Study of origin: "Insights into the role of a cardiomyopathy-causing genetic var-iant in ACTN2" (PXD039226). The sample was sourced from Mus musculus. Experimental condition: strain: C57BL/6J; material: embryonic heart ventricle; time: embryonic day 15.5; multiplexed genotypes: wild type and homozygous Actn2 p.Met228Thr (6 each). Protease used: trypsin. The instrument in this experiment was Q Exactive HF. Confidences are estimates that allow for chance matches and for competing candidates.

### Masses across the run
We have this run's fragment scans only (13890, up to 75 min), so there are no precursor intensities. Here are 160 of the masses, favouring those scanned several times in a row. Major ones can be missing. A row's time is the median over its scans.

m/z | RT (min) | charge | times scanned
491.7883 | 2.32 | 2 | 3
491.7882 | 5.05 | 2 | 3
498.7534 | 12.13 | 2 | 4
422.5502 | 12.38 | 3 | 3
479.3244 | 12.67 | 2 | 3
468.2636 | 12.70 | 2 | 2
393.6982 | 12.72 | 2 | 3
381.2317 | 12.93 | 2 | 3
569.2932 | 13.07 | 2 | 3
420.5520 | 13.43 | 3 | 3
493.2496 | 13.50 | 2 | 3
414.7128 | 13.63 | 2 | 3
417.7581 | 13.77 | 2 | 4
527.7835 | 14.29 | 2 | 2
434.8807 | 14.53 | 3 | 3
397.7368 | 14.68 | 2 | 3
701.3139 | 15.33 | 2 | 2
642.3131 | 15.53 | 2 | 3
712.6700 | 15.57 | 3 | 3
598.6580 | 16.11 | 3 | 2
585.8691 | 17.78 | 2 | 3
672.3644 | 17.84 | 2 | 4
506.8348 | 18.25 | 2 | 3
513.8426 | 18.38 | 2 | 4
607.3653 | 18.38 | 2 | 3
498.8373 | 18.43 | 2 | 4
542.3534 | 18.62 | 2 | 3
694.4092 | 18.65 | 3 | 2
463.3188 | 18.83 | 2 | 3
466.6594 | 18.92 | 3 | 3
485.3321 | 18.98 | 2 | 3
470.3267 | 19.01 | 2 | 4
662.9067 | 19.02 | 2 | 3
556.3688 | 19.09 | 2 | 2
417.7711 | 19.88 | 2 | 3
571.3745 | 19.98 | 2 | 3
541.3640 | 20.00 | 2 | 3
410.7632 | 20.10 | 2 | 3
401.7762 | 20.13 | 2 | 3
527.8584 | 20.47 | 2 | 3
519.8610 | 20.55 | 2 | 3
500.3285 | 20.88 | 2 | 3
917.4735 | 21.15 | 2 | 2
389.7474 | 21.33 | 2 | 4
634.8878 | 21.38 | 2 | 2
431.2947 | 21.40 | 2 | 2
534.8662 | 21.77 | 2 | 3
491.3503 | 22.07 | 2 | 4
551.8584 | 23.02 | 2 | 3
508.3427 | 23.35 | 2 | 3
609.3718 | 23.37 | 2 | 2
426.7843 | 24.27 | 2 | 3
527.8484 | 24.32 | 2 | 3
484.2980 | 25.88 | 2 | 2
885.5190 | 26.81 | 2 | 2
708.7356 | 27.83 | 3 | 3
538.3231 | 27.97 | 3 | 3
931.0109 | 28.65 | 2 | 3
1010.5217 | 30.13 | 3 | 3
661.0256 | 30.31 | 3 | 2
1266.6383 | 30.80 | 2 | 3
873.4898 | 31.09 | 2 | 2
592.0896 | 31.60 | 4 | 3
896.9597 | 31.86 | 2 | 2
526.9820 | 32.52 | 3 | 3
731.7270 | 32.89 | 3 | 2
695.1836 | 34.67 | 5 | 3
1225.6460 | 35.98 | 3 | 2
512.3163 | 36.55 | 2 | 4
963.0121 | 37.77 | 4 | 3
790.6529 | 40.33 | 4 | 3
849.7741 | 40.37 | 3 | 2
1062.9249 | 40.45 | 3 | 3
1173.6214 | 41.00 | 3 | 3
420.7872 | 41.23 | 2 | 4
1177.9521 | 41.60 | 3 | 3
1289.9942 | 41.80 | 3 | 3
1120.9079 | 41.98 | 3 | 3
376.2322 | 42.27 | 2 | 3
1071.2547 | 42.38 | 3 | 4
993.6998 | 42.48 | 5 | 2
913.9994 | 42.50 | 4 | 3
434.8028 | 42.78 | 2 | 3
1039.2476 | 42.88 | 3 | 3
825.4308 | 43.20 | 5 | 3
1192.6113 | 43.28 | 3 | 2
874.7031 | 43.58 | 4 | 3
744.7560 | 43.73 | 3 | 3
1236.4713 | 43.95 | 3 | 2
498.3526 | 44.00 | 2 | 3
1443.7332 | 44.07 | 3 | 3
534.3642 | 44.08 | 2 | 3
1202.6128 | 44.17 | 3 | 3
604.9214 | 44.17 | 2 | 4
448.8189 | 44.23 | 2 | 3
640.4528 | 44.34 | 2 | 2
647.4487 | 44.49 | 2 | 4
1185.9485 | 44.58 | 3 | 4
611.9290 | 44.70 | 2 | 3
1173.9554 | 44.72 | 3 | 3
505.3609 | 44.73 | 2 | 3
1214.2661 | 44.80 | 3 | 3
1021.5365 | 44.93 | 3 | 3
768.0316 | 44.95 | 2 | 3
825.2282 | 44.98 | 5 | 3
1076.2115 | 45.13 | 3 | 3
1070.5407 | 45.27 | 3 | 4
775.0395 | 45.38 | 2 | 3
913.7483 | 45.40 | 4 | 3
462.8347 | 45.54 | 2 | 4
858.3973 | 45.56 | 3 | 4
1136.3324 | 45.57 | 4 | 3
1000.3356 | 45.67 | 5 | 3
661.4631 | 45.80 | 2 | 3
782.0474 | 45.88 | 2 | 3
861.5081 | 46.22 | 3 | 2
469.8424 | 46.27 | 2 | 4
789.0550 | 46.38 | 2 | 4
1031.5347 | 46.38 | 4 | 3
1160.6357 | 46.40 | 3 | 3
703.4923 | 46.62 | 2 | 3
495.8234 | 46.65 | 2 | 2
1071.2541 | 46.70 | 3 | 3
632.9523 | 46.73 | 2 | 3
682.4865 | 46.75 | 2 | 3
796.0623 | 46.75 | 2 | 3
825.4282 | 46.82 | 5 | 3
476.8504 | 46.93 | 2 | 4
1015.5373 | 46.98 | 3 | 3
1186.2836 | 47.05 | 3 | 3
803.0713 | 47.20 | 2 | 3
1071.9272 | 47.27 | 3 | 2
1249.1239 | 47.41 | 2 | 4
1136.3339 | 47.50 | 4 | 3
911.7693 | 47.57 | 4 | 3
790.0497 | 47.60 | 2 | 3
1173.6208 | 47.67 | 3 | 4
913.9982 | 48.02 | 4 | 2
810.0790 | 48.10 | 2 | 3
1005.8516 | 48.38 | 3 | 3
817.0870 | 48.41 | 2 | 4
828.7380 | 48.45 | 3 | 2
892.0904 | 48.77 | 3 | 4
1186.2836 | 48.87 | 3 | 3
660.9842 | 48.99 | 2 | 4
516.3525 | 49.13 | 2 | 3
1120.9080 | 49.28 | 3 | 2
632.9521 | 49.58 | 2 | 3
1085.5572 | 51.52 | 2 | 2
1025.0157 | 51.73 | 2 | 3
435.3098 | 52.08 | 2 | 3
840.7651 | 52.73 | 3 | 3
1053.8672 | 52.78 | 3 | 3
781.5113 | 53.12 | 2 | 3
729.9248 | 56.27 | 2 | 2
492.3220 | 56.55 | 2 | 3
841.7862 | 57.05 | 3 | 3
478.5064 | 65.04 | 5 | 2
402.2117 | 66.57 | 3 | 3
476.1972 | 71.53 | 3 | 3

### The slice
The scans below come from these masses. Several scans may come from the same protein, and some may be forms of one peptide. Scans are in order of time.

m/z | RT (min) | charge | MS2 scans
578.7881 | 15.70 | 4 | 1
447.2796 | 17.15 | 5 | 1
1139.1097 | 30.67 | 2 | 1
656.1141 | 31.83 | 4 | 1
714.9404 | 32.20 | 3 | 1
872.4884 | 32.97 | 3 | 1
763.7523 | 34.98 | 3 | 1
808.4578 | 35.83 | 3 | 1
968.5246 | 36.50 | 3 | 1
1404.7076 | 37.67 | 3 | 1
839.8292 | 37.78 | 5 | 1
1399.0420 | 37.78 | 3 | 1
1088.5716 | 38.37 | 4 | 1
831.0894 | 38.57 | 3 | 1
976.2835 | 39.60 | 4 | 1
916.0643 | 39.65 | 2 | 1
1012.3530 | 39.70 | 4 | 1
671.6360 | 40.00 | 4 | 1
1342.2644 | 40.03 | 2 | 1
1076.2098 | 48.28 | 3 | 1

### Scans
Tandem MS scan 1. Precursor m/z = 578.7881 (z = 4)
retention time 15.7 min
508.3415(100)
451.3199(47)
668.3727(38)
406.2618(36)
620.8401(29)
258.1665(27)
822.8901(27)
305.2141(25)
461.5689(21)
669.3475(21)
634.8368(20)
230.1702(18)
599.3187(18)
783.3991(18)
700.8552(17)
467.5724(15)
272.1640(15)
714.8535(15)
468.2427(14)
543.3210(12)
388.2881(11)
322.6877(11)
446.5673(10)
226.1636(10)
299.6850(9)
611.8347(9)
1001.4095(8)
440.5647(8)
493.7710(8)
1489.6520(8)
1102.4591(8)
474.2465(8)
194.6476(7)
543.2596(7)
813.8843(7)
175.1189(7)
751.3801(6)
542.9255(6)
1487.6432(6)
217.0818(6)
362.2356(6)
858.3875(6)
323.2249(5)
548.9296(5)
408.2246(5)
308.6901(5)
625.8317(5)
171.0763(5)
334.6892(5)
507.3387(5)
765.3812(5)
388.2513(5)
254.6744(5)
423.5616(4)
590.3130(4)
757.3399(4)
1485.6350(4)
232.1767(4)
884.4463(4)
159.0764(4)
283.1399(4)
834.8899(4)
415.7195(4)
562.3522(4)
Annotated peaks:
* 451.3199 = y1 +K(+304.21)
* 226.1636 = y1(2+)
* 508.3415 = y2 +G
* 254.6744 = y2(2+)
* 668.3727 = y3 +C(+57.02)
* 334.6892 = y3(2+)
* 783.3991 = y4 +D
* 884.4463 = y5 +T
* 834.8899 = y12(2+)
* 406.2618 = b1 +(+304.21)-T
* 543.3210 = b2 +H
* 272.1640 = b2(2+)
* 322.6877 = b3(2+) +T
* 415.7195 = b5(2+) +GE
* 493.7710 = b6(2+) +R
* 599.3187 = b8(2+) +PN
* 634.8368 = b9(2+) +A
* 423.5616 = b9(3+)
* 714.8535 = b10(2+) +C(+57.02)
* 765.3812 = b11(2+) +T
* 822.8901 = b12(2+) +D
* 548.9296 = b12(3+)
* 590.3130 = b8-H2O(2+)
* 625.8317 = b9-H2O(2+)
* 813.8843 = b12-H2O(2+)
* 159.0764 = internal TG
* 217.0818 = internal TD
* 283.1399 = internal PNA
* 305.2141 = cleaved tag
ID: (+304.21)-THTGERPNAC(+57.02)TDC(+57.02)GK(+304.21) (99%)
Protein: Zinc finger protein 787 (Znf787, Q8BIF9)

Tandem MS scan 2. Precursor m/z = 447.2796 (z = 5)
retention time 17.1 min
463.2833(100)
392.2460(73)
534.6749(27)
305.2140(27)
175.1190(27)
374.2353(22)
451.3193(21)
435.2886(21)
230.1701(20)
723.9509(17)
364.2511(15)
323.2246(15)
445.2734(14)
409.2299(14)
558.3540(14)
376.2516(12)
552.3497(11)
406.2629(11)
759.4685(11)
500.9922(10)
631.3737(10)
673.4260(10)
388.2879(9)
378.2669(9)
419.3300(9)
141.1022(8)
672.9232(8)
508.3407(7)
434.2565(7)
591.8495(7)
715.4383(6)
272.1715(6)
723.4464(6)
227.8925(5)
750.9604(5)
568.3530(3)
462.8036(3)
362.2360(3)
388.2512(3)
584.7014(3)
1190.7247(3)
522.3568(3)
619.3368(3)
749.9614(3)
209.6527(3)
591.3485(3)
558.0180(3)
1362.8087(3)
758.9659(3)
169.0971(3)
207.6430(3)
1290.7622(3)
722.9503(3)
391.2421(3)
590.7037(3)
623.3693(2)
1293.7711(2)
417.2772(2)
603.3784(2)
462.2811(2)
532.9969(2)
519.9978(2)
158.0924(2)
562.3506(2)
Annotated peaks: -
ID: no peptide assigned

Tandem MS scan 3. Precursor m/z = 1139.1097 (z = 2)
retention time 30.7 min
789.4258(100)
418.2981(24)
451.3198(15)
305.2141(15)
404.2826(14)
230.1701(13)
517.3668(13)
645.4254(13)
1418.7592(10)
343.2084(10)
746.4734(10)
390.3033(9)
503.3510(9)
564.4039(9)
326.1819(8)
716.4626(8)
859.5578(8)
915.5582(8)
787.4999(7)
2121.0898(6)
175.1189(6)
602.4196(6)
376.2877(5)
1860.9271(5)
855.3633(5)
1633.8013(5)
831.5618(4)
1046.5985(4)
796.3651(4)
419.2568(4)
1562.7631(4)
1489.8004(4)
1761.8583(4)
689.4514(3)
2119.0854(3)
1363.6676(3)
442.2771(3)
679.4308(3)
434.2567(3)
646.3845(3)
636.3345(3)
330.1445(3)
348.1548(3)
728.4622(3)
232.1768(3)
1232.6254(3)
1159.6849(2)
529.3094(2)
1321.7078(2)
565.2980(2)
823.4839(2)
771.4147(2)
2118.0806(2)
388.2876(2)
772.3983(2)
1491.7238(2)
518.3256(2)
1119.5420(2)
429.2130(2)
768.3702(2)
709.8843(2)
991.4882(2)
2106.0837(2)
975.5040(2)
Annotated peaks:
* 451.3198 = y1 +K(+304.21)
* 564.4039 = y2 +I
* 679.4308 = y3 +D
* 823.4839 = y5 +SG
* 518.3256 = y7(2+) +LV
* 434.2567 = b1 +(+304.21)-E
* 565.2980 = b2 +M
* 636.3345 = b3 +A
* 796.3651 = b4 +C(+57.02)
* 768.3702 = a4
* 305.2141 = cleaved tag
ID: (+304.21)-EMAC(+57.02)PYSVLVSGDIK(+304.21) (90%)
Protein: Protein FAM98B (Fam98b, Q80VD1)

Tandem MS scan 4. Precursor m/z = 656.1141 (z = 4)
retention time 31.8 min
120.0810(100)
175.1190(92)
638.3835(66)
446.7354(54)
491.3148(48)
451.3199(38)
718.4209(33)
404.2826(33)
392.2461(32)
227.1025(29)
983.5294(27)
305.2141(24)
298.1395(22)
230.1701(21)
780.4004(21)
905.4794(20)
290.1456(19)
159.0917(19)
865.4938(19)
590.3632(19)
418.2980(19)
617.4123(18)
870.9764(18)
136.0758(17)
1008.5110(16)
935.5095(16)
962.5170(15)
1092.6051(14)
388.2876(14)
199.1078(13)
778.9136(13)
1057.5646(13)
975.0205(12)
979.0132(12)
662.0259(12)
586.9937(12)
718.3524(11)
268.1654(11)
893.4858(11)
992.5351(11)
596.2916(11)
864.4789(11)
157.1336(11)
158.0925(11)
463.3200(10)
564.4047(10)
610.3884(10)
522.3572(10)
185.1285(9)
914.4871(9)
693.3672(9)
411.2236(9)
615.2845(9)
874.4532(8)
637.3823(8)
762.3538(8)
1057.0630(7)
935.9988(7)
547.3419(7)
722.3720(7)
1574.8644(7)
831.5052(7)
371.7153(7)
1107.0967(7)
Annotated peaks:
* 175.1190 = y1 +R
* 290.1456 = y2 +D
* 446.7354 = y7(2+)
* 596.2916 = y10(2+) +PSD
* 992.5351 = y17(2+)
* 662.0259 = y17(3+)
* 392.2461 = b1 +(+304.21)-S
* 491.3148 = b2 +V
* 638.3835 = b3 +F
* 864.4789 = b5 +PE
* 935.5095 = b6 +A
* 865.4938 = b13(2+)
* 158.0925 = y1-NH3
* 615.2845 = y5-NH3
* 762.3538 = y6-NH3
* 874.4532 = y7-H2O
* 722.3720 = y12-NH3(2+)
* 778.9136 = y13-NH3(2+)
* 870.9764 = y15-NH3(2+)
* 983.5294 = y17-H2O(2+)
* 1057.0630 = y18-H2O(2+)
* 1057.5646 = y18-NH3(2+)
* 1107.0967 = y19-NH3(2+)
* 463.3200 = a2
* 610.3884 = a3
* 157.1336 = internal AI-CO
* 185.1285 = internal AI
* 199.1078 = internal PE-CO
* 227.1025 = internal PE
* 298.1395 = internal PEA
* 411.2236 = internal PEAI
* 120.0810 = F immonium
* 305.2141 = cleaved tag
ID: (+304.21)-SVFPEAIIIRPSDIFGREDR (90%)
Protein: NADH dehydrogenase [ubiquinone] 1 alpha subcomplex subunit 9, mitochondrial (Ndufa9, Q9DC69)

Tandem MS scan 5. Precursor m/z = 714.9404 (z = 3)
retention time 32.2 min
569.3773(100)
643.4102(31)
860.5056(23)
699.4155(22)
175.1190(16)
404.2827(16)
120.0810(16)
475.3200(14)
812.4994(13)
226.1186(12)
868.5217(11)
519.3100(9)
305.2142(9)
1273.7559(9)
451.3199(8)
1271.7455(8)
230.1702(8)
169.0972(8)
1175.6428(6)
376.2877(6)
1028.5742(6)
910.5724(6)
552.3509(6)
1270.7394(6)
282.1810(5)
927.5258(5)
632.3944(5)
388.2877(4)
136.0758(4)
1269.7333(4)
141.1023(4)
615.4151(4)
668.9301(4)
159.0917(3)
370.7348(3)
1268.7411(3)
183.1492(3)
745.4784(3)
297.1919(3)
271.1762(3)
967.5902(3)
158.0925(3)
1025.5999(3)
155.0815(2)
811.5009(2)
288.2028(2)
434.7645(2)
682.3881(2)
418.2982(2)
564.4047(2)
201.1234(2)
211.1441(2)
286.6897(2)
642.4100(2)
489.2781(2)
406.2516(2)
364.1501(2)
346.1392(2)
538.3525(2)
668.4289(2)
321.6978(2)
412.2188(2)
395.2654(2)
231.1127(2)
Annotated peaks: -
ID: unidentified
Seems to contain ions of: (+304.21)-VDILDPALLR, 2+, precursor 714.94. Ions: y1 175.1190, y2 288.2028, b2 519.3100, y5 569.3773, b3 632.3944, b4 745.4784, b5 860.5056, y8 910.5724, y9 1025.5999

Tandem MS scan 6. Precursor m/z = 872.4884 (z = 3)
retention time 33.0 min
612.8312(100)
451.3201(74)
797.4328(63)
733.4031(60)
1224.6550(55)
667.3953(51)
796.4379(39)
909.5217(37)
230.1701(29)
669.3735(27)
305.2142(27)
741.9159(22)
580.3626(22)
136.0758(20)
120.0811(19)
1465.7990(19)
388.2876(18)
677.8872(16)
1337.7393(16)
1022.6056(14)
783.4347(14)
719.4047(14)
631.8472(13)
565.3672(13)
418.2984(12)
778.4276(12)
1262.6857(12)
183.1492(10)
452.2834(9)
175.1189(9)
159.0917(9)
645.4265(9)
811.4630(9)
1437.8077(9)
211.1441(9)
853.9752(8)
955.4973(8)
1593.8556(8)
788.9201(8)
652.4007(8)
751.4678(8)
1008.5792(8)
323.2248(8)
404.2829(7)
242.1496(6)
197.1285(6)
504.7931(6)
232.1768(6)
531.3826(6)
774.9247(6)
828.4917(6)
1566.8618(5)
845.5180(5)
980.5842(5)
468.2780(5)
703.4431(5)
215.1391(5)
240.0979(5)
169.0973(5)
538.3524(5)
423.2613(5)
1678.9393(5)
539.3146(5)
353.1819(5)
Annotated peaks:
* 451.3201 = y1 +K(+304.21)
* 580.3626 = y2 +E
* 667.3953 = y3 +S
* 796.4379 = y4 +E
* 909.5217 = y5 +L
* 1022.6056 = y6 +I
* 703.4431 = b3 +(+304.21)-RLE
* 845.5180 = b5 +AA
* 423.2613 = b5(2+)
* 1008.5792 = b6 +Y
* 504.7931 = b6(2+)
* 1224.6550 = b8 +TD
* 612.8312 = b8(2+)
* 1337.7393 = b9 +L
* 669.3735 = b9(2+)
* 1465.7990 = b10 +Q
* 733.4031 = b10(2+)
* 1593.8556 = b11 +Q
* 797.4328 = b11(2+)
* 853.9752 = b12(2+) +I
* 778.4276 = y4-H2O
* 828.4917 = b5-NH3
* 788.9201 = b11-NH3(2+)
* 980.5842 = a6
* 1437.8077 = a10
* 242.1496 = internal LQ
* 136.0758 = Y immonium
* 305.2142 = cleaved tag
ID: (+304.21)-RLEAAYTDLQQILESEK(+304.21) (98%)
Protein: Tubulin-specific chaperone A (Tbca, P48428)

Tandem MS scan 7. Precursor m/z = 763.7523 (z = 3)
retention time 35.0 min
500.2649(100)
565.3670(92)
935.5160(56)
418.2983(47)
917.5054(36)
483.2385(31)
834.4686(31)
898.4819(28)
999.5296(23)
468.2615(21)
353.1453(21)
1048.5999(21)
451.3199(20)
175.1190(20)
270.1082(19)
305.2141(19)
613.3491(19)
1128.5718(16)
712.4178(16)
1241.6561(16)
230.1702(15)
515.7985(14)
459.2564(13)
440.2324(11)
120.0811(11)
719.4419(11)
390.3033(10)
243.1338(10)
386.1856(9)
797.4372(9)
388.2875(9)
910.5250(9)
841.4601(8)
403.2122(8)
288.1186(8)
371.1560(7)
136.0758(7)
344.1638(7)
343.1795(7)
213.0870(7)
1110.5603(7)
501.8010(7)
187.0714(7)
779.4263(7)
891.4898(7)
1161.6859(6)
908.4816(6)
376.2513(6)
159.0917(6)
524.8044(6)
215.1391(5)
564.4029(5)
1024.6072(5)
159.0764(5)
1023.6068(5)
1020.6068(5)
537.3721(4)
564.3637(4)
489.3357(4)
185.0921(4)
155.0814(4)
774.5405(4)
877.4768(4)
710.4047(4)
Annotated peaks:
* 175.1190 = y1 +R
* 403.2122 = y3 +PM
* 500.2649 = y4 +P
* 613.3491 = y5 +I
* 712.4178 = y6 +V
* 841.4601 = y7 +E
* 898.4819 = y8 +G
* 999.5296 = y9 +T
* 1128.5718 = y10 +E
* 1241.6561 = y11 +L
* 418.2983 = b1 +(+304.21)-I
* 565.3670 = b2 +F
* 719.4419 = b4 +PG
* 834.4686 = b5 +D
* 935.5160 = b6 +T
* 1048.5999 = b7 +I
* 1161.6859 = b8 +L
* 386.1856 = y3-NH3
* 483.2385 = y4-NH3
* 1110.5603 = y10-H2O
* 917.5054 = b6-H2O
* 390.3033 = a1
* 537.3721 = a2
* 1020.6068 = a7
* 155.0814 = internal PG
* 159.0764 = internal TG
* 187.0714 = internal GE
* 215.1391 = internal TI
* 243.1338 = internal LE
* 270.1082 = internal PGD
* 288.1186 = internal ETG
* 371.1560 = internal PGDT
* 120.0811 = F immonium
* 305.2141 = cleaved tag
ID: (+304.21)-IFPGDTILETGEVIPPMR (99%)
Protein: NADH dehydrogenase [ubiquinone] 1 beta subcomplex subunit 6 (Ndufb6, Q3UIU2)

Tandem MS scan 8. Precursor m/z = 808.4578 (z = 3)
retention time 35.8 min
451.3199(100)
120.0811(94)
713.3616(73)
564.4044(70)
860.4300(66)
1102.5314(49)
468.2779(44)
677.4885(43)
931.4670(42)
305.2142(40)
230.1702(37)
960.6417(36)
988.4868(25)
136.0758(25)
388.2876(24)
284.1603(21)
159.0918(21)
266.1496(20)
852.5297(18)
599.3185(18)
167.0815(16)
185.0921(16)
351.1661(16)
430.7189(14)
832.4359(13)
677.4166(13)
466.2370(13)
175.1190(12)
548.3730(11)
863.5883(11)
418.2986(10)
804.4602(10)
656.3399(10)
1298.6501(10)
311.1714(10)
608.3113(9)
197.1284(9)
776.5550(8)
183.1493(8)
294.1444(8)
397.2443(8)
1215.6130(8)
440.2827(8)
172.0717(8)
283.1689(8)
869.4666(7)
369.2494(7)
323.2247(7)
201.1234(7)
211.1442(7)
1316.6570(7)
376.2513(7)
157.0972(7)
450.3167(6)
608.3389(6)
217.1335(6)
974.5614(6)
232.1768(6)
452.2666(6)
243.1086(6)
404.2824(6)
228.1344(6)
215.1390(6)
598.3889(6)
Annotated peaks:
* 451.3199 = y1 +K(+304.21)
* 564.4044 = y2 +L
* 677.4885 = y3 +I
* 776.5550 = y4 +V
* 863.5883 = y5 +S
* 960.6417 = y6 +P
* 468.2779 = b1 +(+304.21)-Y
* 599.3185 = b2 +M
* 656.3399 = b3 +G
* 713.3616 = b4 +G
* 860.4300 = b5 +F
* 931.4670 = b6 +A
* 988.4868 = b7 +G
* 1102.5314 = b8 +N
* 1215.6130 = b9 +I
* 1316.6570 = b10 +T
* 1298.6501 = b10-H2O
* 440.2827 = a1
* 832.4359 = a5
* 157.0972 = internal PS-CO
* 167.0815 = internal PS-H2O
* 172.0717 = internal GN
* 185.0921 = internal PS
* 197.1284 = internal IT-H2O
* 215.1390 = internal IT
* 228.1344 = internal NI
* 243.1086 = internal AGN
* 266.1496 = internal PSV-H2O
* 284.1603 = internal PSV
* 397.2443 = internal PSVI
* 120.0811 = F immonium
* 136.0758 = Y immonium
* 305.2142 = cleaved tag
ID: (+304.21)-YMGGFAGNITFPSVILK(+304.21) (99%)
Protein: NADH dehydrogenase [ubiquinone] 1 beta subcomplex subunit 3 (Ndufb3, Q9CQZ6)

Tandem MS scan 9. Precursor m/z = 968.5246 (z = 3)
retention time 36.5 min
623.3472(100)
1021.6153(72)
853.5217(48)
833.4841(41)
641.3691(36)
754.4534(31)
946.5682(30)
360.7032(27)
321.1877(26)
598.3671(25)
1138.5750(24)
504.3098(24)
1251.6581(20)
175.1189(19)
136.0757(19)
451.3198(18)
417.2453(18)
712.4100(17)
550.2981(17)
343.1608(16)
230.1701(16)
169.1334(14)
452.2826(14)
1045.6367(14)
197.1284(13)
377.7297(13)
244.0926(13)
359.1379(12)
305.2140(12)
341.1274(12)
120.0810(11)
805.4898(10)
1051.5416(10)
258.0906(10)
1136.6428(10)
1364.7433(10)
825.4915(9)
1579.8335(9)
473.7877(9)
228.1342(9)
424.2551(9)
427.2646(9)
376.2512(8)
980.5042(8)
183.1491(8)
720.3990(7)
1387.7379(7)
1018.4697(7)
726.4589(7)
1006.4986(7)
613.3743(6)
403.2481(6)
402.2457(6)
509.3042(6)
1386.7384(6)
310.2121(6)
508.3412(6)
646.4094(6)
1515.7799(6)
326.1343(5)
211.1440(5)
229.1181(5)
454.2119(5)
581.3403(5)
Annotated peaks:
* 175.1189 = y1 +R
* 550.2981 = y4 +EVF
* 980.5042 = y8
* 1051.5416 = y9 +A
* 1138.5750 = y10 +S
* 1251.6581 = y11 +L
* 1364.7433 = y12 +L
* 1579.8335 = y14 +SQ
* 376.2512 = b1 +(+304.21)-A
* 504.3098 = b2 +Q
* 641.3691 = b3 +H
* 321.1877 = b3(2+)
* 754.4534 = b4 +I
* 377.7297 = b4(2+)
* 853.5217 = b5 +V
* 427.2646 = b5(2+)
* 403.2481 = y3-H2O
* 613.3743 = a3
* 726.4589 = a4
* 169.1334 = internal VP-CO
* 197.1284 = internal VP
* 229.1181 = internal EV
* 258.0906 = internal PC(+57.02)
* 310.2121 = internal IVP
* 341.1274 = internal PC(+57.02)T-H2O
* 359.1379 = internal PC(+57.02)T
* 120.0810 = F immonium
* 305.2140 = cleaved tag
ID: (+304.21)-AQHIVPC(+57.02)TISQLLSATLTDEVFR (99%)
Protein: Replication protein A 32 kDa subunit (Rpa2, Q62193)
Probably co-isolated: (+304.21)-FGNPLLVQDVESYDPVLNPVLNR, 3+, precursor 968.19. Ions: y3 402.2457, b2 509.3042, y5 598.3671, b3 623.3472, y6 712.4100, b4 720.3990, y7 825.4915, b5 833.4841, b6 946.5682, y9 1021.6153, b7 1045.6367, y10 1136.6428, y12 1386.7384, y13 1515.7799

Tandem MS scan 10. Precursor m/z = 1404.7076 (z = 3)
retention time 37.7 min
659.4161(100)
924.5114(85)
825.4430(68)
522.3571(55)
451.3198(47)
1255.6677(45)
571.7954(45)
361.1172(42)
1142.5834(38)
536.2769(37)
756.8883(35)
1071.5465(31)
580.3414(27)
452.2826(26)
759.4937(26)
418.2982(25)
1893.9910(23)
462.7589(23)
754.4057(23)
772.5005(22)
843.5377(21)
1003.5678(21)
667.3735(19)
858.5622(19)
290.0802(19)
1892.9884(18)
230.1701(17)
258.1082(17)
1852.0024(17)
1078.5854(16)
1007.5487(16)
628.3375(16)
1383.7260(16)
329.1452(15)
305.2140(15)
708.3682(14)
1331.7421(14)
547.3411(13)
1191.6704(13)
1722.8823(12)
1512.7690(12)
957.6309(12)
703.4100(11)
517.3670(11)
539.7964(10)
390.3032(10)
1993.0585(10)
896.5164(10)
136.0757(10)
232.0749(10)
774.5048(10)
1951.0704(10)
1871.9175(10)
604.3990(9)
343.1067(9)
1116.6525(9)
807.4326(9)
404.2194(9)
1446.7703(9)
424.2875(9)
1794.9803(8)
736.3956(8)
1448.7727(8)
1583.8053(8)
Annotated peaks:
* 451.3198 = y1 +K(+304.21)
* 522.3571 = y2 +A
* 659.4161 = y3 +H
* 772.5005 = y4 +I
* 843.5377 = y5 +A
* 1003.5678 = y6 +C(+57.02)
* 1116.6525 = y7 +L
* 1331.7421 = y9 +TN
* 1446.7703 = y10 +D
* 1722.8823 = y12 +FE
* 1892.9884 = y14 +GL
* 452.2826 = b1 +(+304.21)-F
* 580.3414 = b2 +Q
* 667.3735 = b3 +S
* 754.4057 = b4 +S
* 825.4430 = b5 +A
* 924.5114 = b6 +V
* 1071.5465 = b7 +M(+15.99)
* 1142.5834 = b8 +A
* 1255.6677 = b9 +L
* 1383.7260 = b10 +Q
* 1512.7690 = b11 +E
* 1583.8053 = b12 +A
* 736.3956 = b4-H2O
* 807.4326 = b5-H2O
* 1007.5487 = b7-CH4SO
* 1078.5854 = b8-CH4SO
* 1191.6704 = b9-CH4SO
* 1448.7727 = b11-CH4SO
* 424.2875 = a1
* 896.5164 = a6
* 232.0749 = internal AC(+57.02)
* 258.1082 = internal QE
* 290.0802 = internal C(+57.02)E
* 329.1452 = internal QEA
* 343.1067 = internal EAC(+57.02)-H2O
* 361.1172 = internal EAC(+57.02)
* 136.0757 = Y immonium
* 305.2140 = cleaved tag
* 1893.9910 = y14 isotope
ID: (+304.21)-FQSSAVM(+15.99)ALQEAC(+57.02)EAYLVGLFEDTNLC(+57.02)AIHAK(+304.21) isolated at M+1 (99%)
Protein: Histone H3.1 (H3c1, P68433)

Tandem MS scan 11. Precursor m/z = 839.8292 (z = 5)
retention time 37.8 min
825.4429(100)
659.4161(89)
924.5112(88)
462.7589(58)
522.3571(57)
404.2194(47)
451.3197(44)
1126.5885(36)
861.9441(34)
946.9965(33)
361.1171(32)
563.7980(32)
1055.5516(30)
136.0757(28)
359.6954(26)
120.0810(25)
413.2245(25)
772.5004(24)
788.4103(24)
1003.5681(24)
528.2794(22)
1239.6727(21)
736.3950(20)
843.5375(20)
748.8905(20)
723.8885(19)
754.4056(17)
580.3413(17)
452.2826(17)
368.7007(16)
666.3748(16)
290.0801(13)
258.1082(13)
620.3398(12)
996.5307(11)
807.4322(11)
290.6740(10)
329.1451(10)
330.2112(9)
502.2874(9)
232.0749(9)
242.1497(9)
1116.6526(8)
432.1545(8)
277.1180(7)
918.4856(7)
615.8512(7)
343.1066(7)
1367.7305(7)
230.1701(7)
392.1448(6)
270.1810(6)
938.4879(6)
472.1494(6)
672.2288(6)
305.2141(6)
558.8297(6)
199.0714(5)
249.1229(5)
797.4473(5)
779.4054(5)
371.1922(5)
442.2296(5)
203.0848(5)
Annotated peaks:
* 451.3197 = y1 +K(+304.21)
* 522.3571 = y2 +A
* 659.4161 = y3 +H
* 330.2112 = y3(2+)
* 772.5004 = y4 +I
* 843.5375 = y5 +A
* 1003.5681 = y6 +C(+57.02)
* 502.2874 = y6(2+)
* 1116.6526 = y7 +L
* 558.8297 = y7(2+)
* 615.8512 = y8(2+) +N
* 666.3748 = y9(2+) +T
* 723.8885 = y10(2+) +D
* 788.4103 = y11(2+) +E
* 861.9441 = y12(2+) +F
* 918.4856 = y13(2+) +L
* 946.9965 = y14(2+) +G
* 996.5307 = y15(2+) +V
* 452.2826 = b1 +(+304.21)-F
* 580.3413 = b2 +Q
* 754.4056 = b4 +SS
* 825.4429 = b5 +A
* 924.5112 = b6 +V
* 1055.5516 = b7 +M
* 1126.5885 = b8 +A
* 1239.6727 = b9 +L
* 1367.7305 = b10 +Q
* 779.4054 = y11-H2O(2+)
* 938.4879 = y14-NH3(2+)
* 736.3950 = b4-H2O
* 807.4322 = b5-H2O
* 797.4473 = a5
* 203.0848 = internal MA
* 232.0749 = internal AC(+57.02)
* 242.1497 = internal LQ
* 249.1229 = internal FE-CO
* 258.1082 = internal QE
* 270.1810 = internal LVG
* 277.1180 = internal FE
* 290.0801 = internal C(+57.02)E
* 329.1451 = internal QEA
* 343.1066 = internal EAC(+57.02)-H2O
* 361.1171 = internal EAC(+57.02)
* 371.1922 = internal LQE
* 392.1448 = internal FED
* 432.1545 = internal AC(+57.02)EA
* 442.2296 = internal ALQE
* 120.0810 = F immonium
* 136.0757 = Y immonium
* 305.2141 = cleaved tag
ID: (+304.21)-FQSSAVMALQEAC(+57.02)EAYLVGLFEDTNLC(+57.02)AIHAK(+304.21) (99%)
Protein: Histone H3.1 (H3c1, P68433)

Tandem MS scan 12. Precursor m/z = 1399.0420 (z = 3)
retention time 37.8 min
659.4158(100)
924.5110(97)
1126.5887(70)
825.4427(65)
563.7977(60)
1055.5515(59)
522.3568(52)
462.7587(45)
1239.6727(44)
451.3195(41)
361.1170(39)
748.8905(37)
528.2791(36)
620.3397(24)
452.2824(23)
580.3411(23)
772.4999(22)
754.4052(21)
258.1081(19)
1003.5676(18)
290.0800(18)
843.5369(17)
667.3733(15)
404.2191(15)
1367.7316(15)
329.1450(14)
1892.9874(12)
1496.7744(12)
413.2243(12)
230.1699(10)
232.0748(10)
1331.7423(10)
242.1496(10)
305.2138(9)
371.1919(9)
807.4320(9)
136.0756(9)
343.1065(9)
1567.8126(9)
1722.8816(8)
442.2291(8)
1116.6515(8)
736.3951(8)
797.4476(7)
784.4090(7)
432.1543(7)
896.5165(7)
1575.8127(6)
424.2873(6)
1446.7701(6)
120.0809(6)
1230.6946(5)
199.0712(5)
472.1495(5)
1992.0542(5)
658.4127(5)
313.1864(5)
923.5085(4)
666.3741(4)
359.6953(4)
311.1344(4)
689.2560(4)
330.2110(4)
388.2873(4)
Same neutral mass as scan 11, in a different charge state and at about the same time. The peaks in common include that scan's y2, y3, y3(2+), y4, y5, y6, y7 and y9(2+).
Annotated peaks:
* 451.3195 = y1 +K(+304.21)
* 522.3568 = y2 +A
* 659.4158 = y3 +H
* 330.2110 = y3(2+)
* 772.4999 = y4 +I
* 843.5369 = y5 +A
* 1003.5676 = y6 +C(+57.02)
* 1116.6515 = y7 +L
* 1230.6946 = y8 +N
* 1331.7423 = y9 +T
* 666.3741 = y9(2+)
* 1446.7701 = y10 +D
* 1575.8127 = y11 +E
* 1722.8816 = y12 +F
* 1892.9874 = y14 +GL
* 1992.0542 = y15 +V
* 452.2824 = b1 +(+304.21)-F
* 580.3411 = b2 +Q
* 667.3733 = b3 +S
* 754.4052 = b4 +S
* 825.4427 = b5 +A
* 924.5110 = b6 +V
* 1055.5515 = b7 +M
* 1126.5887 = b8 +A
* 1239.6727 = b9 +L
* 1367.7316 = b10 +Q
* 1496.7744 = b11 +E
* 1567.8126 = b12 +A
* 736.3951 = b4-H2O
* 807.4320 = b5-H2O
* 424.2873 = a1
* 797.4476 = a5
* 896.5165 = a6
* 232.0748 = internal AC(+57.02)
* 242.1496 = internal LQ
* 258.1081 = internal QE
* 290.0800 = internal C(+57.02)E
* 311.1344 = internal QEA-H2O
* 313.1864 = internal ALQ
* 329.1450 = internal QEA
* 343.1065 = internal EAC(+57.02)-H2O
* 361.1170 = internal EAC(+57.02)
* 371.1919 = internal LQE
* 432.1543 = internal AC(+57.02)EA
* 442.2291 = internal ALQE
* 120.0809 = F immonium
* 136.0756 = Y immonium
* 305.2138 = cleaved tag
ID: (+304.21)-FQSSAVMALQEAC(+57.02)EAYLVGLFEDTNLC(+57.02)AIHAK(+304.21) (99%)
Protein: Histone H3.1 (H3c1, P68433)

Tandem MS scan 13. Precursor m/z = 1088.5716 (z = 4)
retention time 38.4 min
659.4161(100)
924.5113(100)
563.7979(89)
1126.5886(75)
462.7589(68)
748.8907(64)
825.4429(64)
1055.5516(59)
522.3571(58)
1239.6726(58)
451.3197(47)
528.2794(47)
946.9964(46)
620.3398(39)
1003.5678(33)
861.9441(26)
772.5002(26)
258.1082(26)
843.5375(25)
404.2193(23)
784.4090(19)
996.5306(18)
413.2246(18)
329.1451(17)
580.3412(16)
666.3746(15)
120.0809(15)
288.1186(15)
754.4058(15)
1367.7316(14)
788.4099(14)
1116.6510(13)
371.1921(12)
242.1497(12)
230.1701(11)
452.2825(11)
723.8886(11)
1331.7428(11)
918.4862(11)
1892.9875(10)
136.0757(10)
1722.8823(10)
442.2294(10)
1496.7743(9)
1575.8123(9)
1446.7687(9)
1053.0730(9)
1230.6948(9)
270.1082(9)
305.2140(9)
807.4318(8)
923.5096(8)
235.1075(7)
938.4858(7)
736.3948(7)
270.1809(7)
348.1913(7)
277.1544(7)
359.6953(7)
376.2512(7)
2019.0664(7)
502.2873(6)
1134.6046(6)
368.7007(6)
Against scan 11, this peptide measures about 156.15 Da heavier. The peaks in common include that scan's y7, y9(2+), y10(2+), y11(2+), y12(2+), y13(2+), y14(2+) and y15(2+).
Annotated peaks:
* 451.3197 = y1 +K(+304.21)
* 522.3571 = y2 +A
* 659.4161 = y3 +H
* 772.5002 = y4 +I
* 843.5375 = y5 +A
* 1003.5678 = y6 +C(+57.02)
* 502.2873 = y6(2+)
* 1116.6510 = y7 +L
* 1230.6948 = y8 +N
* 1331.7428 = y9 +T
* 666.3746 = y9(2+)
* 1446.7687 = y10 +D
* 723.8886 = y10(2+)
* 1575.8123 = y11 +E
* 788.4099 = y11(2+)
* 1722.8823 = y12 +F
* 861.9441 = y12(2+)
* 918.4862 = y13(2+) +L
* 1892.9875 = y14 +G
* 946.9964 = y14(2+)
* 996.5306 = y15(2+) +V
* 1053.0730 = y16(2+) +L
* 1134.6046 = y17(2+) +Y
* 938.4858 = y14-NH3(2+)
* 270.1809 = internal LVG
* 329.1451 = internal QEA
* 348.1913 = internal AYL
* 371.1921 = internal LQE
* 442.2294 = internal ALQE
* 120.0809 = F immonium
* 136.0757 = Y immonium
* 305.2140 = cleaved tag
ID: (+304.21)-RFQSSAVMALQEAC(+57.02)EAYLVGLFEDTNLC(+57.02)AIHAK(+304.21) (90%)
Protein: Histone H3.1 (H3c1, P68433)

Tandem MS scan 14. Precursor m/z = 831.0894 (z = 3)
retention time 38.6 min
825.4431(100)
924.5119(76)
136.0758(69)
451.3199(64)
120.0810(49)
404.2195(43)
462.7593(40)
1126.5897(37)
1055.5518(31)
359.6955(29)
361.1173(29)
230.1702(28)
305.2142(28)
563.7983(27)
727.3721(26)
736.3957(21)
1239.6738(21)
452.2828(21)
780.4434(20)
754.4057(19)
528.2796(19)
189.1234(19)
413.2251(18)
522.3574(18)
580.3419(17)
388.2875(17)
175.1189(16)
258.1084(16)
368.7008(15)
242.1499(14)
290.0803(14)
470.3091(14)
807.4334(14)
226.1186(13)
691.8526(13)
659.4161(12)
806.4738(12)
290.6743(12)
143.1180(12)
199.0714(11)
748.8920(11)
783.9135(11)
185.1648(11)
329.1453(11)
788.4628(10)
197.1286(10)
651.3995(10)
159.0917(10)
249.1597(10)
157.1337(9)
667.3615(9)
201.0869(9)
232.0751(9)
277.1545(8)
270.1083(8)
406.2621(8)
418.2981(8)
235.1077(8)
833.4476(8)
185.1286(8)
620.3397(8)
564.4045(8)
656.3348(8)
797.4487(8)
Compared with scan 12, this peptide measures about 1703.86 Da lighter. Recurring here: that scan's b1, b2, b4, b5, b6, b7, b8 and b9. Moved by the same mass: scan 12's y14 to 189.1234 (y2 here).
Annotated peaks:
* 189.1234 = y2 +GL
* 452.2828 = b1 +(+304.21)-F
* 580.3419 = b2 +Q
* 754.4057 = b4 +SS
* 825.4431 = b5 +A
* 924.5119 = b6 +V
* 1055.5518 = b7 +M
* 1126.5897 = b8 +A
* 1239.6738 = b9 +L
* 736.3957 = b4-H2O
* 807.4334 = b5-H2O
* 797.4487 = a5
* 329.1453 = internal QEA
* 361.1173 = internal EAC(+57.02)
* 120.0810 = F immonium
* 136.0758 = Y immonium
* 305.2142 = cleaved tag
ID: (+304.21)-FQSSAVMALQEAC(+57.02)EAYLVGL (99%)
Protein: Histone H3.1 (H3c1, P68433)

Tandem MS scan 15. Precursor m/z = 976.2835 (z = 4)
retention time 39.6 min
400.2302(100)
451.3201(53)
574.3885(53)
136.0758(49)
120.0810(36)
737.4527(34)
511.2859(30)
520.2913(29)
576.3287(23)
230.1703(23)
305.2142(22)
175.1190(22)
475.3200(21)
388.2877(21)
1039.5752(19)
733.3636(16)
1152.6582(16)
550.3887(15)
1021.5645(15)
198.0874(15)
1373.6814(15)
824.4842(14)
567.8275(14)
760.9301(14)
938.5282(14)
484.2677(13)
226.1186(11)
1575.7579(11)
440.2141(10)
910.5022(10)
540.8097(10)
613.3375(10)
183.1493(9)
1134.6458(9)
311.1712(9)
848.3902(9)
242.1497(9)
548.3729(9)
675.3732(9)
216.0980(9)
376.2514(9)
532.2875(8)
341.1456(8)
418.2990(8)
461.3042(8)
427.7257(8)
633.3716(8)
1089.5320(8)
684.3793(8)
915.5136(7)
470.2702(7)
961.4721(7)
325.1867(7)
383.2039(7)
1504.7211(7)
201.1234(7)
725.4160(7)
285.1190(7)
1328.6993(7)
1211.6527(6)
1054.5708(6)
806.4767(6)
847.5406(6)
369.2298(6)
Annotated peaks:
* 175.1190 = y1 +R
* 400.2302 = y3 +PQ
* 733.3636 = y6 +FAD
* 848.3902 = y7 +D
* 961.4721 = y8 +I
* 1089.5320 = y9 +Q
* 1373.6814 = y12 +GNL
* 1504.7211 = y13 +M
* 1575.7579 = y14 +A
* 1211.6527 = y19(2+)
* 376.2514 = b1 +(+304.21)-A
* 475.3200 = b2 +V
* 574.3885 = b3 +V
* 737.4527 = b4 +Y
* 824.4842 = b5 +S
* 938.5282 = b6 +N
* 1039.5752 = b7 +T
* 1152.6582 = b8 +I
* 383.2039 = y3-NH3
* 806.4767 = b5-H2O
* 1021.5645 = b7-H2O
* 1134.6458 = b8-H2O
* 198.0874 = internal NT-H2O
* 201.1234 = internal SI
* 216.0980 = internal NT
* 226.1186 = internal PQ
* 242.1497 = internal IQ
* 341.1456 = internal DPQ
* 120.0810 = F immonium
* 136.0758 = Y immonium
* 305.2142 = cleaved tag
ID: (+304.21)-AVVYSNTIQSIMAIVK(+304.21)AMGNLQIDFADPQR (99%)
Protein: Guanine nucleotide-binding protein G(i) subunit alpha-2 (Gnai2, P08752)

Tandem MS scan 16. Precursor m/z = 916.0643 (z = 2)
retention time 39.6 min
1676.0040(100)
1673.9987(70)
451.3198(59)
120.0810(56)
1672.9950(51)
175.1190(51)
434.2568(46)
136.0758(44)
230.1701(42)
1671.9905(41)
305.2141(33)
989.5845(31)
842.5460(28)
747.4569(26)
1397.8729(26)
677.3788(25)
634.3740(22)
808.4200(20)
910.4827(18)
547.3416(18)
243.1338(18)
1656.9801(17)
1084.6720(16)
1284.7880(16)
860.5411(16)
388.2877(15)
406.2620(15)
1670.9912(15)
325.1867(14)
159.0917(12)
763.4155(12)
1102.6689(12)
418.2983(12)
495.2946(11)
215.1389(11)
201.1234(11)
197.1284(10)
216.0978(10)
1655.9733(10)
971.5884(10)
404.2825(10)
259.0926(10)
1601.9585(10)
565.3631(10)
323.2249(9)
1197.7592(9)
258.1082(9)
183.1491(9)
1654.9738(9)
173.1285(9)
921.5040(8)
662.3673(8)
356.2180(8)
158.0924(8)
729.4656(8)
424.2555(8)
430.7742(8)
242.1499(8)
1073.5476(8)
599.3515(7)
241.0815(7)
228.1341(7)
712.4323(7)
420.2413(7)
Annotated peaks:
* 175.1190 = y1 +R
* 729.4656 = y6
* 842.5460 = y7 +L
* 971.5884 = y8 +E
* 1084.6720 = y9 +L
* 1197.7592 = y10 +I
* 1284.7880 = y11 +S
* 1397.8729 = y12 +L
* 434.2568 = b1 +(+304.21)-E
* 547.3416 = b2 +L
* 634.3740 = b3 +S
* 747.4569 = b4 +I
* 860.5411 = b5 +L
* 989.5845 = b6 +E
* 1102.6689 = b7 +L
* 158.0924 = y1-NH3
* 599.3515 = y5-NH3
* 712.4323 = y6-NH3
* 406.2620 = a1
* 356.2180 = internal ILE
* 305.2141 = cleaved tag
ID: (+304.21)-ELSILELLNTLLR (99%)
Protein: Myb-binding protein 1A (Mybbp1a, Q7TPV4)

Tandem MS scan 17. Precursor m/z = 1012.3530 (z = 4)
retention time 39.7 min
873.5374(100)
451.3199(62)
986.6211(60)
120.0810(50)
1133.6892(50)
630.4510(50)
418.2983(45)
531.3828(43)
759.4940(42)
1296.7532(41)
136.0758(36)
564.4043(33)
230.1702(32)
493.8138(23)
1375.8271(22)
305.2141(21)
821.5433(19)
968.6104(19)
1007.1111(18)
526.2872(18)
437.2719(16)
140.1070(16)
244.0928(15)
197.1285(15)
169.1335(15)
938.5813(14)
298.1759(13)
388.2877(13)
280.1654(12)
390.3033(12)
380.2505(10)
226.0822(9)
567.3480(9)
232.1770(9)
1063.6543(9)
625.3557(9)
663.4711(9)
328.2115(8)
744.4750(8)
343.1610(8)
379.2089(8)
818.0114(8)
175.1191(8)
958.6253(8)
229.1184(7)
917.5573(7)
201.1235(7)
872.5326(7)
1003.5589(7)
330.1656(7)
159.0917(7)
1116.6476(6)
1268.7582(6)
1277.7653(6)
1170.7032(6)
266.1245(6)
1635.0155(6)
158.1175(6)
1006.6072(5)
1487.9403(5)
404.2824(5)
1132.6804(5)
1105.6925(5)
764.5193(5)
Annotated peaks:
* 451.3199 = y1 +K(+304.21)
* 564.4043 = y2 +L
* 663.4711 = y3 +V
* 764.5193 = y4 +T
* 821.5433 = y5 +G
* 968.6104 = y6 +F
* 1487.9403 = y8 +SK(+304.21)
* 744.4750 = y8(2+)
* 1635.0155 = y9 +F
* 818.0114 = y9(2+)
* 938.5813 = y11(2+) +QI
* 1007.1111 = y12(2+) +H
* 1063.6543 = y13(2+) +L
* 1170.7032 = y15(2+) +DV
* 1277.7653 = y17(2+) +TL
* 1375.8271 = y19(2+) +PV
* 917.5573 = y19(3+)
* 418.2983 = b1 +(+304.21)-I
* 531.3828 = b2 +I
* 630.4510 = b3 +V
* 759.4940 = b4 +E
* 873.5374 = b5 +N
* 986.6211 = b6 +L
* 1133.6892 = b7 +F
* 1296.7532 = b8 +Y
* 1268.7582 = y17-H2O(2+)
* 390.3033 = a1
* 958.6253 = a6
* 1105.6925 = a7
* 169.1335 = internal PV-CO
* 197.1285 = internal PV
* 201.1235 = internal VT
* 226.0822 = internal EN-H2O
* 229.1184 = internal VE
* 244.0928 = internal EN
* 266.1245 = internal HQ
* 280.1654 = internal PVT-H2O
* 298.1759 = internal PVT
* 330.1656 = internal TLD
* 343.1610 = internal VEN
* 379.2089 = internal LHQ
* 526.2872 = internal PVTLD
* 625.3557 = internal PVTLDV
* 120.0810 = F immonium
* 136.0758 = Y immonium
* 305.2141 = cleaved tag
ID: (+304.21)-IIVENLFYPVTLDVLHQIFSK(+304.21)FGTVLK(+304.21) (99%)
Protein: Polypyrimidine tract-binding protein 1 (Ptbp1, P17225)

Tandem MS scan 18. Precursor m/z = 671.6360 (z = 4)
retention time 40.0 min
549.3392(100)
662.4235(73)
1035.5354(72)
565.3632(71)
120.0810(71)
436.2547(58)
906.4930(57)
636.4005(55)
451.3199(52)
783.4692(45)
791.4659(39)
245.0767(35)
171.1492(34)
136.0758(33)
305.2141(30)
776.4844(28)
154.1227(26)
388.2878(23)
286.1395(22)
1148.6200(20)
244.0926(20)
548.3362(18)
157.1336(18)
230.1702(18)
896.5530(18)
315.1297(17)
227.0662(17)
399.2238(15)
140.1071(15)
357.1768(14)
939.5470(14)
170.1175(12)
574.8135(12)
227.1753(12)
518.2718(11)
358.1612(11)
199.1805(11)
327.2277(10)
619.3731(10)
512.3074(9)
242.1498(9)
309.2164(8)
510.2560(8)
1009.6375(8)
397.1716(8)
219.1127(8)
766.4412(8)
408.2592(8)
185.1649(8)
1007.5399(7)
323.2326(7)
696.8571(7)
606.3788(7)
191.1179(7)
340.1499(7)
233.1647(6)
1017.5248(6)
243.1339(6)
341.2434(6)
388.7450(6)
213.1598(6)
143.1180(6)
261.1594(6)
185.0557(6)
Annotated peaks:
* 451.3199 = y1 +K(+304.21)
* 565.3632 = y2 +N
* 636.4005 = y3 +A
* 783.4692 = y4 +F
* 896.5530 = y5 +L
* 1009.6375 = y6 +L
* 436.2547 = b1 +(+304.21)-M
* 549.3392 = b2 +L
* 662.4235 = b3 +L
* 791.4659 = b4 +E
* 906.4930 = b5 +D
* 1035.5354 = b6 +E
* 1148.6200 = b7 +L
* 548.3362 = y2-NH3
* 619.3731 = y3-NH3
* 766.4412 = y4-NH3
* 1017.5248 = b6-H2O
* 408.2592 = a1
* 1007.5399 = a6
* 185.1649 = internal VL-CO
* 191.1179 = internal FA-CO
* 199.1805 = internal LL-CO
* 213.1598 = internal VL
* 219.1127 = internal FA
* 227.0662 = internal ED-H2O
* 227.1753 = internal LL
* 233.1647 = internal LF-CO
* 242.1498 = internal LQ
* 243.1339 = internal LE
* 244.0926 = internal QD
* 245.0767 = internal ED
* 261.1594 = internal LF
* 286.1395 = internal DAV
* 315.1297 = internal QDA
* 340.1499 = internal LED-H2O
* 357.1768 = internal LQD
* 358.1612 = internal LED
* 399.2238 = internal DAVL
* 120.0810 = F immonium
* 305.2141 = cleaved tag
ID: (+304.21)-MLLEDELQDAVLLLFANK(+304.21) (99%)
Protein: ADP-ribosylation factor 4 (Arf4, P61750)

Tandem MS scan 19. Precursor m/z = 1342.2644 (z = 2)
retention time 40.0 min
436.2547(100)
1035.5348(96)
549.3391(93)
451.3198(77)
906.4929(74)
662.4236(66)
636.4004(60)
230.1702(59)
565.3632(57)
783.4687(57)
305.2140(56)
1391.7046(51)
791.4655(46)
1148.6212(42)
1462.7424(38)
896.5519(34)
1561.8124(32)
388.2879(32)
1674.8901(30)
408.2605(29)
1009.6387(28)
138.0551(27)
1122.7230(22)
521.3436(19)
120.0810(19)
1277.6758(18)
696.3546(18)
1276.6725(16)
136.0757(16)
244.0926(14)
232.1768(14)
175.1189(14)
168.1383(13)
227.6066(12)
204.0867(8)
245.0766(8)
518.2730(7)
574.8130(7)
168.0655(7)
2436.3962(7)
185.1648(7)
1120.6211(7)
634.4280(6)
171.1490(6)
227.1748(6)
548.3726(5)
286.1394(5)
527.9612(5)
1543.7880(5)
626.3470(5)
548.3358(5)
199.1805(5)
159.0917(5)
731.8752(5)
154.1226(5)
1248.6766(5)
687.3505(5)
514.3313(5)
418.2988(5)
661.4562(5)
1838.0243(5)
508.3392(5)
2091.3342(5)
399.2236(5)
The same neutral mass as scan 18, in a different charge state and at about the same time. The peaks in common include scan 18's b6, b7, y1, y2, y3, y4, y5 and y6.
Annotated peaks:
* 451.3198 = y1 +K(+304.21)
* 565.3632 = y2 +N
* 636.4004 = y3 +A
* 783.4687 = y4 +F
* 896.5519 = y5 +L
* 1009.6387 = y6 +L
* 1122.7230 = y7 +L
* 436.2547 = b1 +(+304.21)-M
* 549.3391 = b2 +L
* 662.4236 = b3 +L
* 791.4655 = b4 +E
* 906.4929 = b5 +D
* 1035.5348 = b6 +E
* 1148.6212 = b7 +L
* 1276.6725 = b8 +Q
* 1391.7046 = b9 +D
* 1462.7424 = b10 +A
* 1561.8124 = b11 +V
* 1674.8901 = b12 +L
* 548.3358 = y2-NH3
* 1543.7880 = b11-H2O
* 408.2605 = a1
* 521.3436 = a2
* 634.4280 = a3
* 1120.6211 = a7
* 1248.6766 = a8
* 199.1805 = internal LL-CO
* 227.1748 = internal LL
* 244.0926 = internal QD
* 245.0766 = internal ED
* 286.1394 = internal DAV
* 399.2236 = internal DAVL
* 120.0810 = F immonium
* 305.2140 = cleaved tag
* 1277.6758 = b8 isotope
ID: (+304.21)-MLLEDELQDAVLLLFANK(+304.21) (99%)
Protein: ADP-ribosylation factor 4 (Arf4, P61750)

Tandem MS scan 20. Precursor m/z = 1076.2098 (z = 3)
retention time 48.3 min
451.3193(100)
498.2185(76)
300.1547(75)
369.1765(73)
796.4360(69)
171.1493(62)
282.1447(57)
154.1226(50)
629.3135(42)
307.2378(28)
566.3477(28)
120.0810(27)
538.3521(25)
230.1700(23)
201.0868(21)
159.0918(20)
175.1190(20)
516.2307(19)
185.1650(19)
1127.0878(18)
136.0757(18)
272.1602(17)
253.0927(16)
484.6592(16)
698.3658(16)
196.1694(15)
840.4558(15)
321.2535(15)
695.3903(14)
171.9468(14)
Annotated peaks: -
ID: none found

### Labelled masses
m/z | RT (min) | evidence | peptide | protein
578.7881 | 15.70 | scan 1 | (+304.21)-THTGERPNAC(+57.02)TDC(+57.02)GK(+304.21) | Znf787
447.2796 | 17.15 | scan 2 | no label | -
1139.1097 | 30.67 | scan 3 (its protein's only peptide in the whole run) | (+304.21)-EMAC(+57.02)PYSVLVSGDIK(+304.21) | Fam98b (rests on one peptide)
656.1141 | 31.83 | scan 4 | (+304.21)-SVFPEAIIIRPSDIFGREDR | Ndufa9
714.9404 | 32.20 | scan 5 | no label | -
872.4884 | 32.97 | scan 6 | (+304.21)-RLEAAYTDLQQILESEK(+304.21) | Tbca
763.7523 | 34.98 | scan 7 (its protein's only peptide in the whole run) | (+304.21)-IFPGDTILETGEVIPPMR | Ndufb6 (rests on one peptide)
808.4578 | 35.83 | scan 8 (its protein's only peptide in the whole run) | (+304.21)-YMGGFAGNITFPSVILK(+304.21) | Ndufb3 (rests on one peptide)
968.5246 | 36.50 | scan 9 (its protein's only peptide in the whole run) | (+304.21)-AQHIVPC(+57.02)TISQLLSATLTDEVFR | Rpa2 (rests on one peptide)
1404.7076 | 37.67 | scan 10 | (+304.21)-FQSSAVM(+15.99)ALQEAC(+57.02)EAYLVGLFEDTNLC(+57.02)AIHAK(+304.21) isolated at M+1 | H3c1
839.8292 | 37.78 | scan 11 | (+304.21)-FQSSAVMALQEAC(+57.02)EAYLVGLFEDTNLC(+57.02)AIHAK(+304.21) | H3c1
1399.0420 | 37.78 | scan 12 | (+304.21)-FQSSAVMALQEAC(+57.02)EAYLVGLFEDTNLC(+57.02)AIHAK(+304.21) | H3c1
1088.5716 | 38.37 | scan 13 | (+304.21)-RFQSSAVMALQEAC(+57.02)EAYLVGLFEDTNLC(+57.02)AIHAK(+304.21) | H3c1
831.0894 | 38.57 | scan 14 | (+304.21)-FQSSAVMALQEAC(+57.02)EAYLVGL | H3c1
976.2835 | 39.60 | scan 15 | (+304.21)-AVVYSNTIQSIMAIVK(+304.21)AMGNLQIDFADPQR | Gnai2
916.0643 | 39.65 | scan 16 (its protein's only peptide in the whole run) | (+304.21)-ELSILELLNTLLR | Mybbp1a (rests on one peptide)
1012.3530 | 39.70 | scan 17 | (+304.21)-IIVENLFYPVTLDVLHQIFSK(+304.21)FGTVLK(+304.21) | Ptbp1
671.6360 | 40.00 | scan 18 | (+304.21)-MLLEDELQDAVLLLFANK(+304.21) | Arf4
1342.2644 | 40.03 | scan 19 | (+304.21)-MLLEDELQDAVLLLFANK(+304.21) | Arf4
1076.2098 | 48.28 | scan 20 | no label | -

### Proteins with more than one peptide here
- Scans 10, 11, 12, 13 and 14: 3 peptides of Histone H3.1 (H3c1, P68433). These scans cover residues 84-116 of its 136 residues.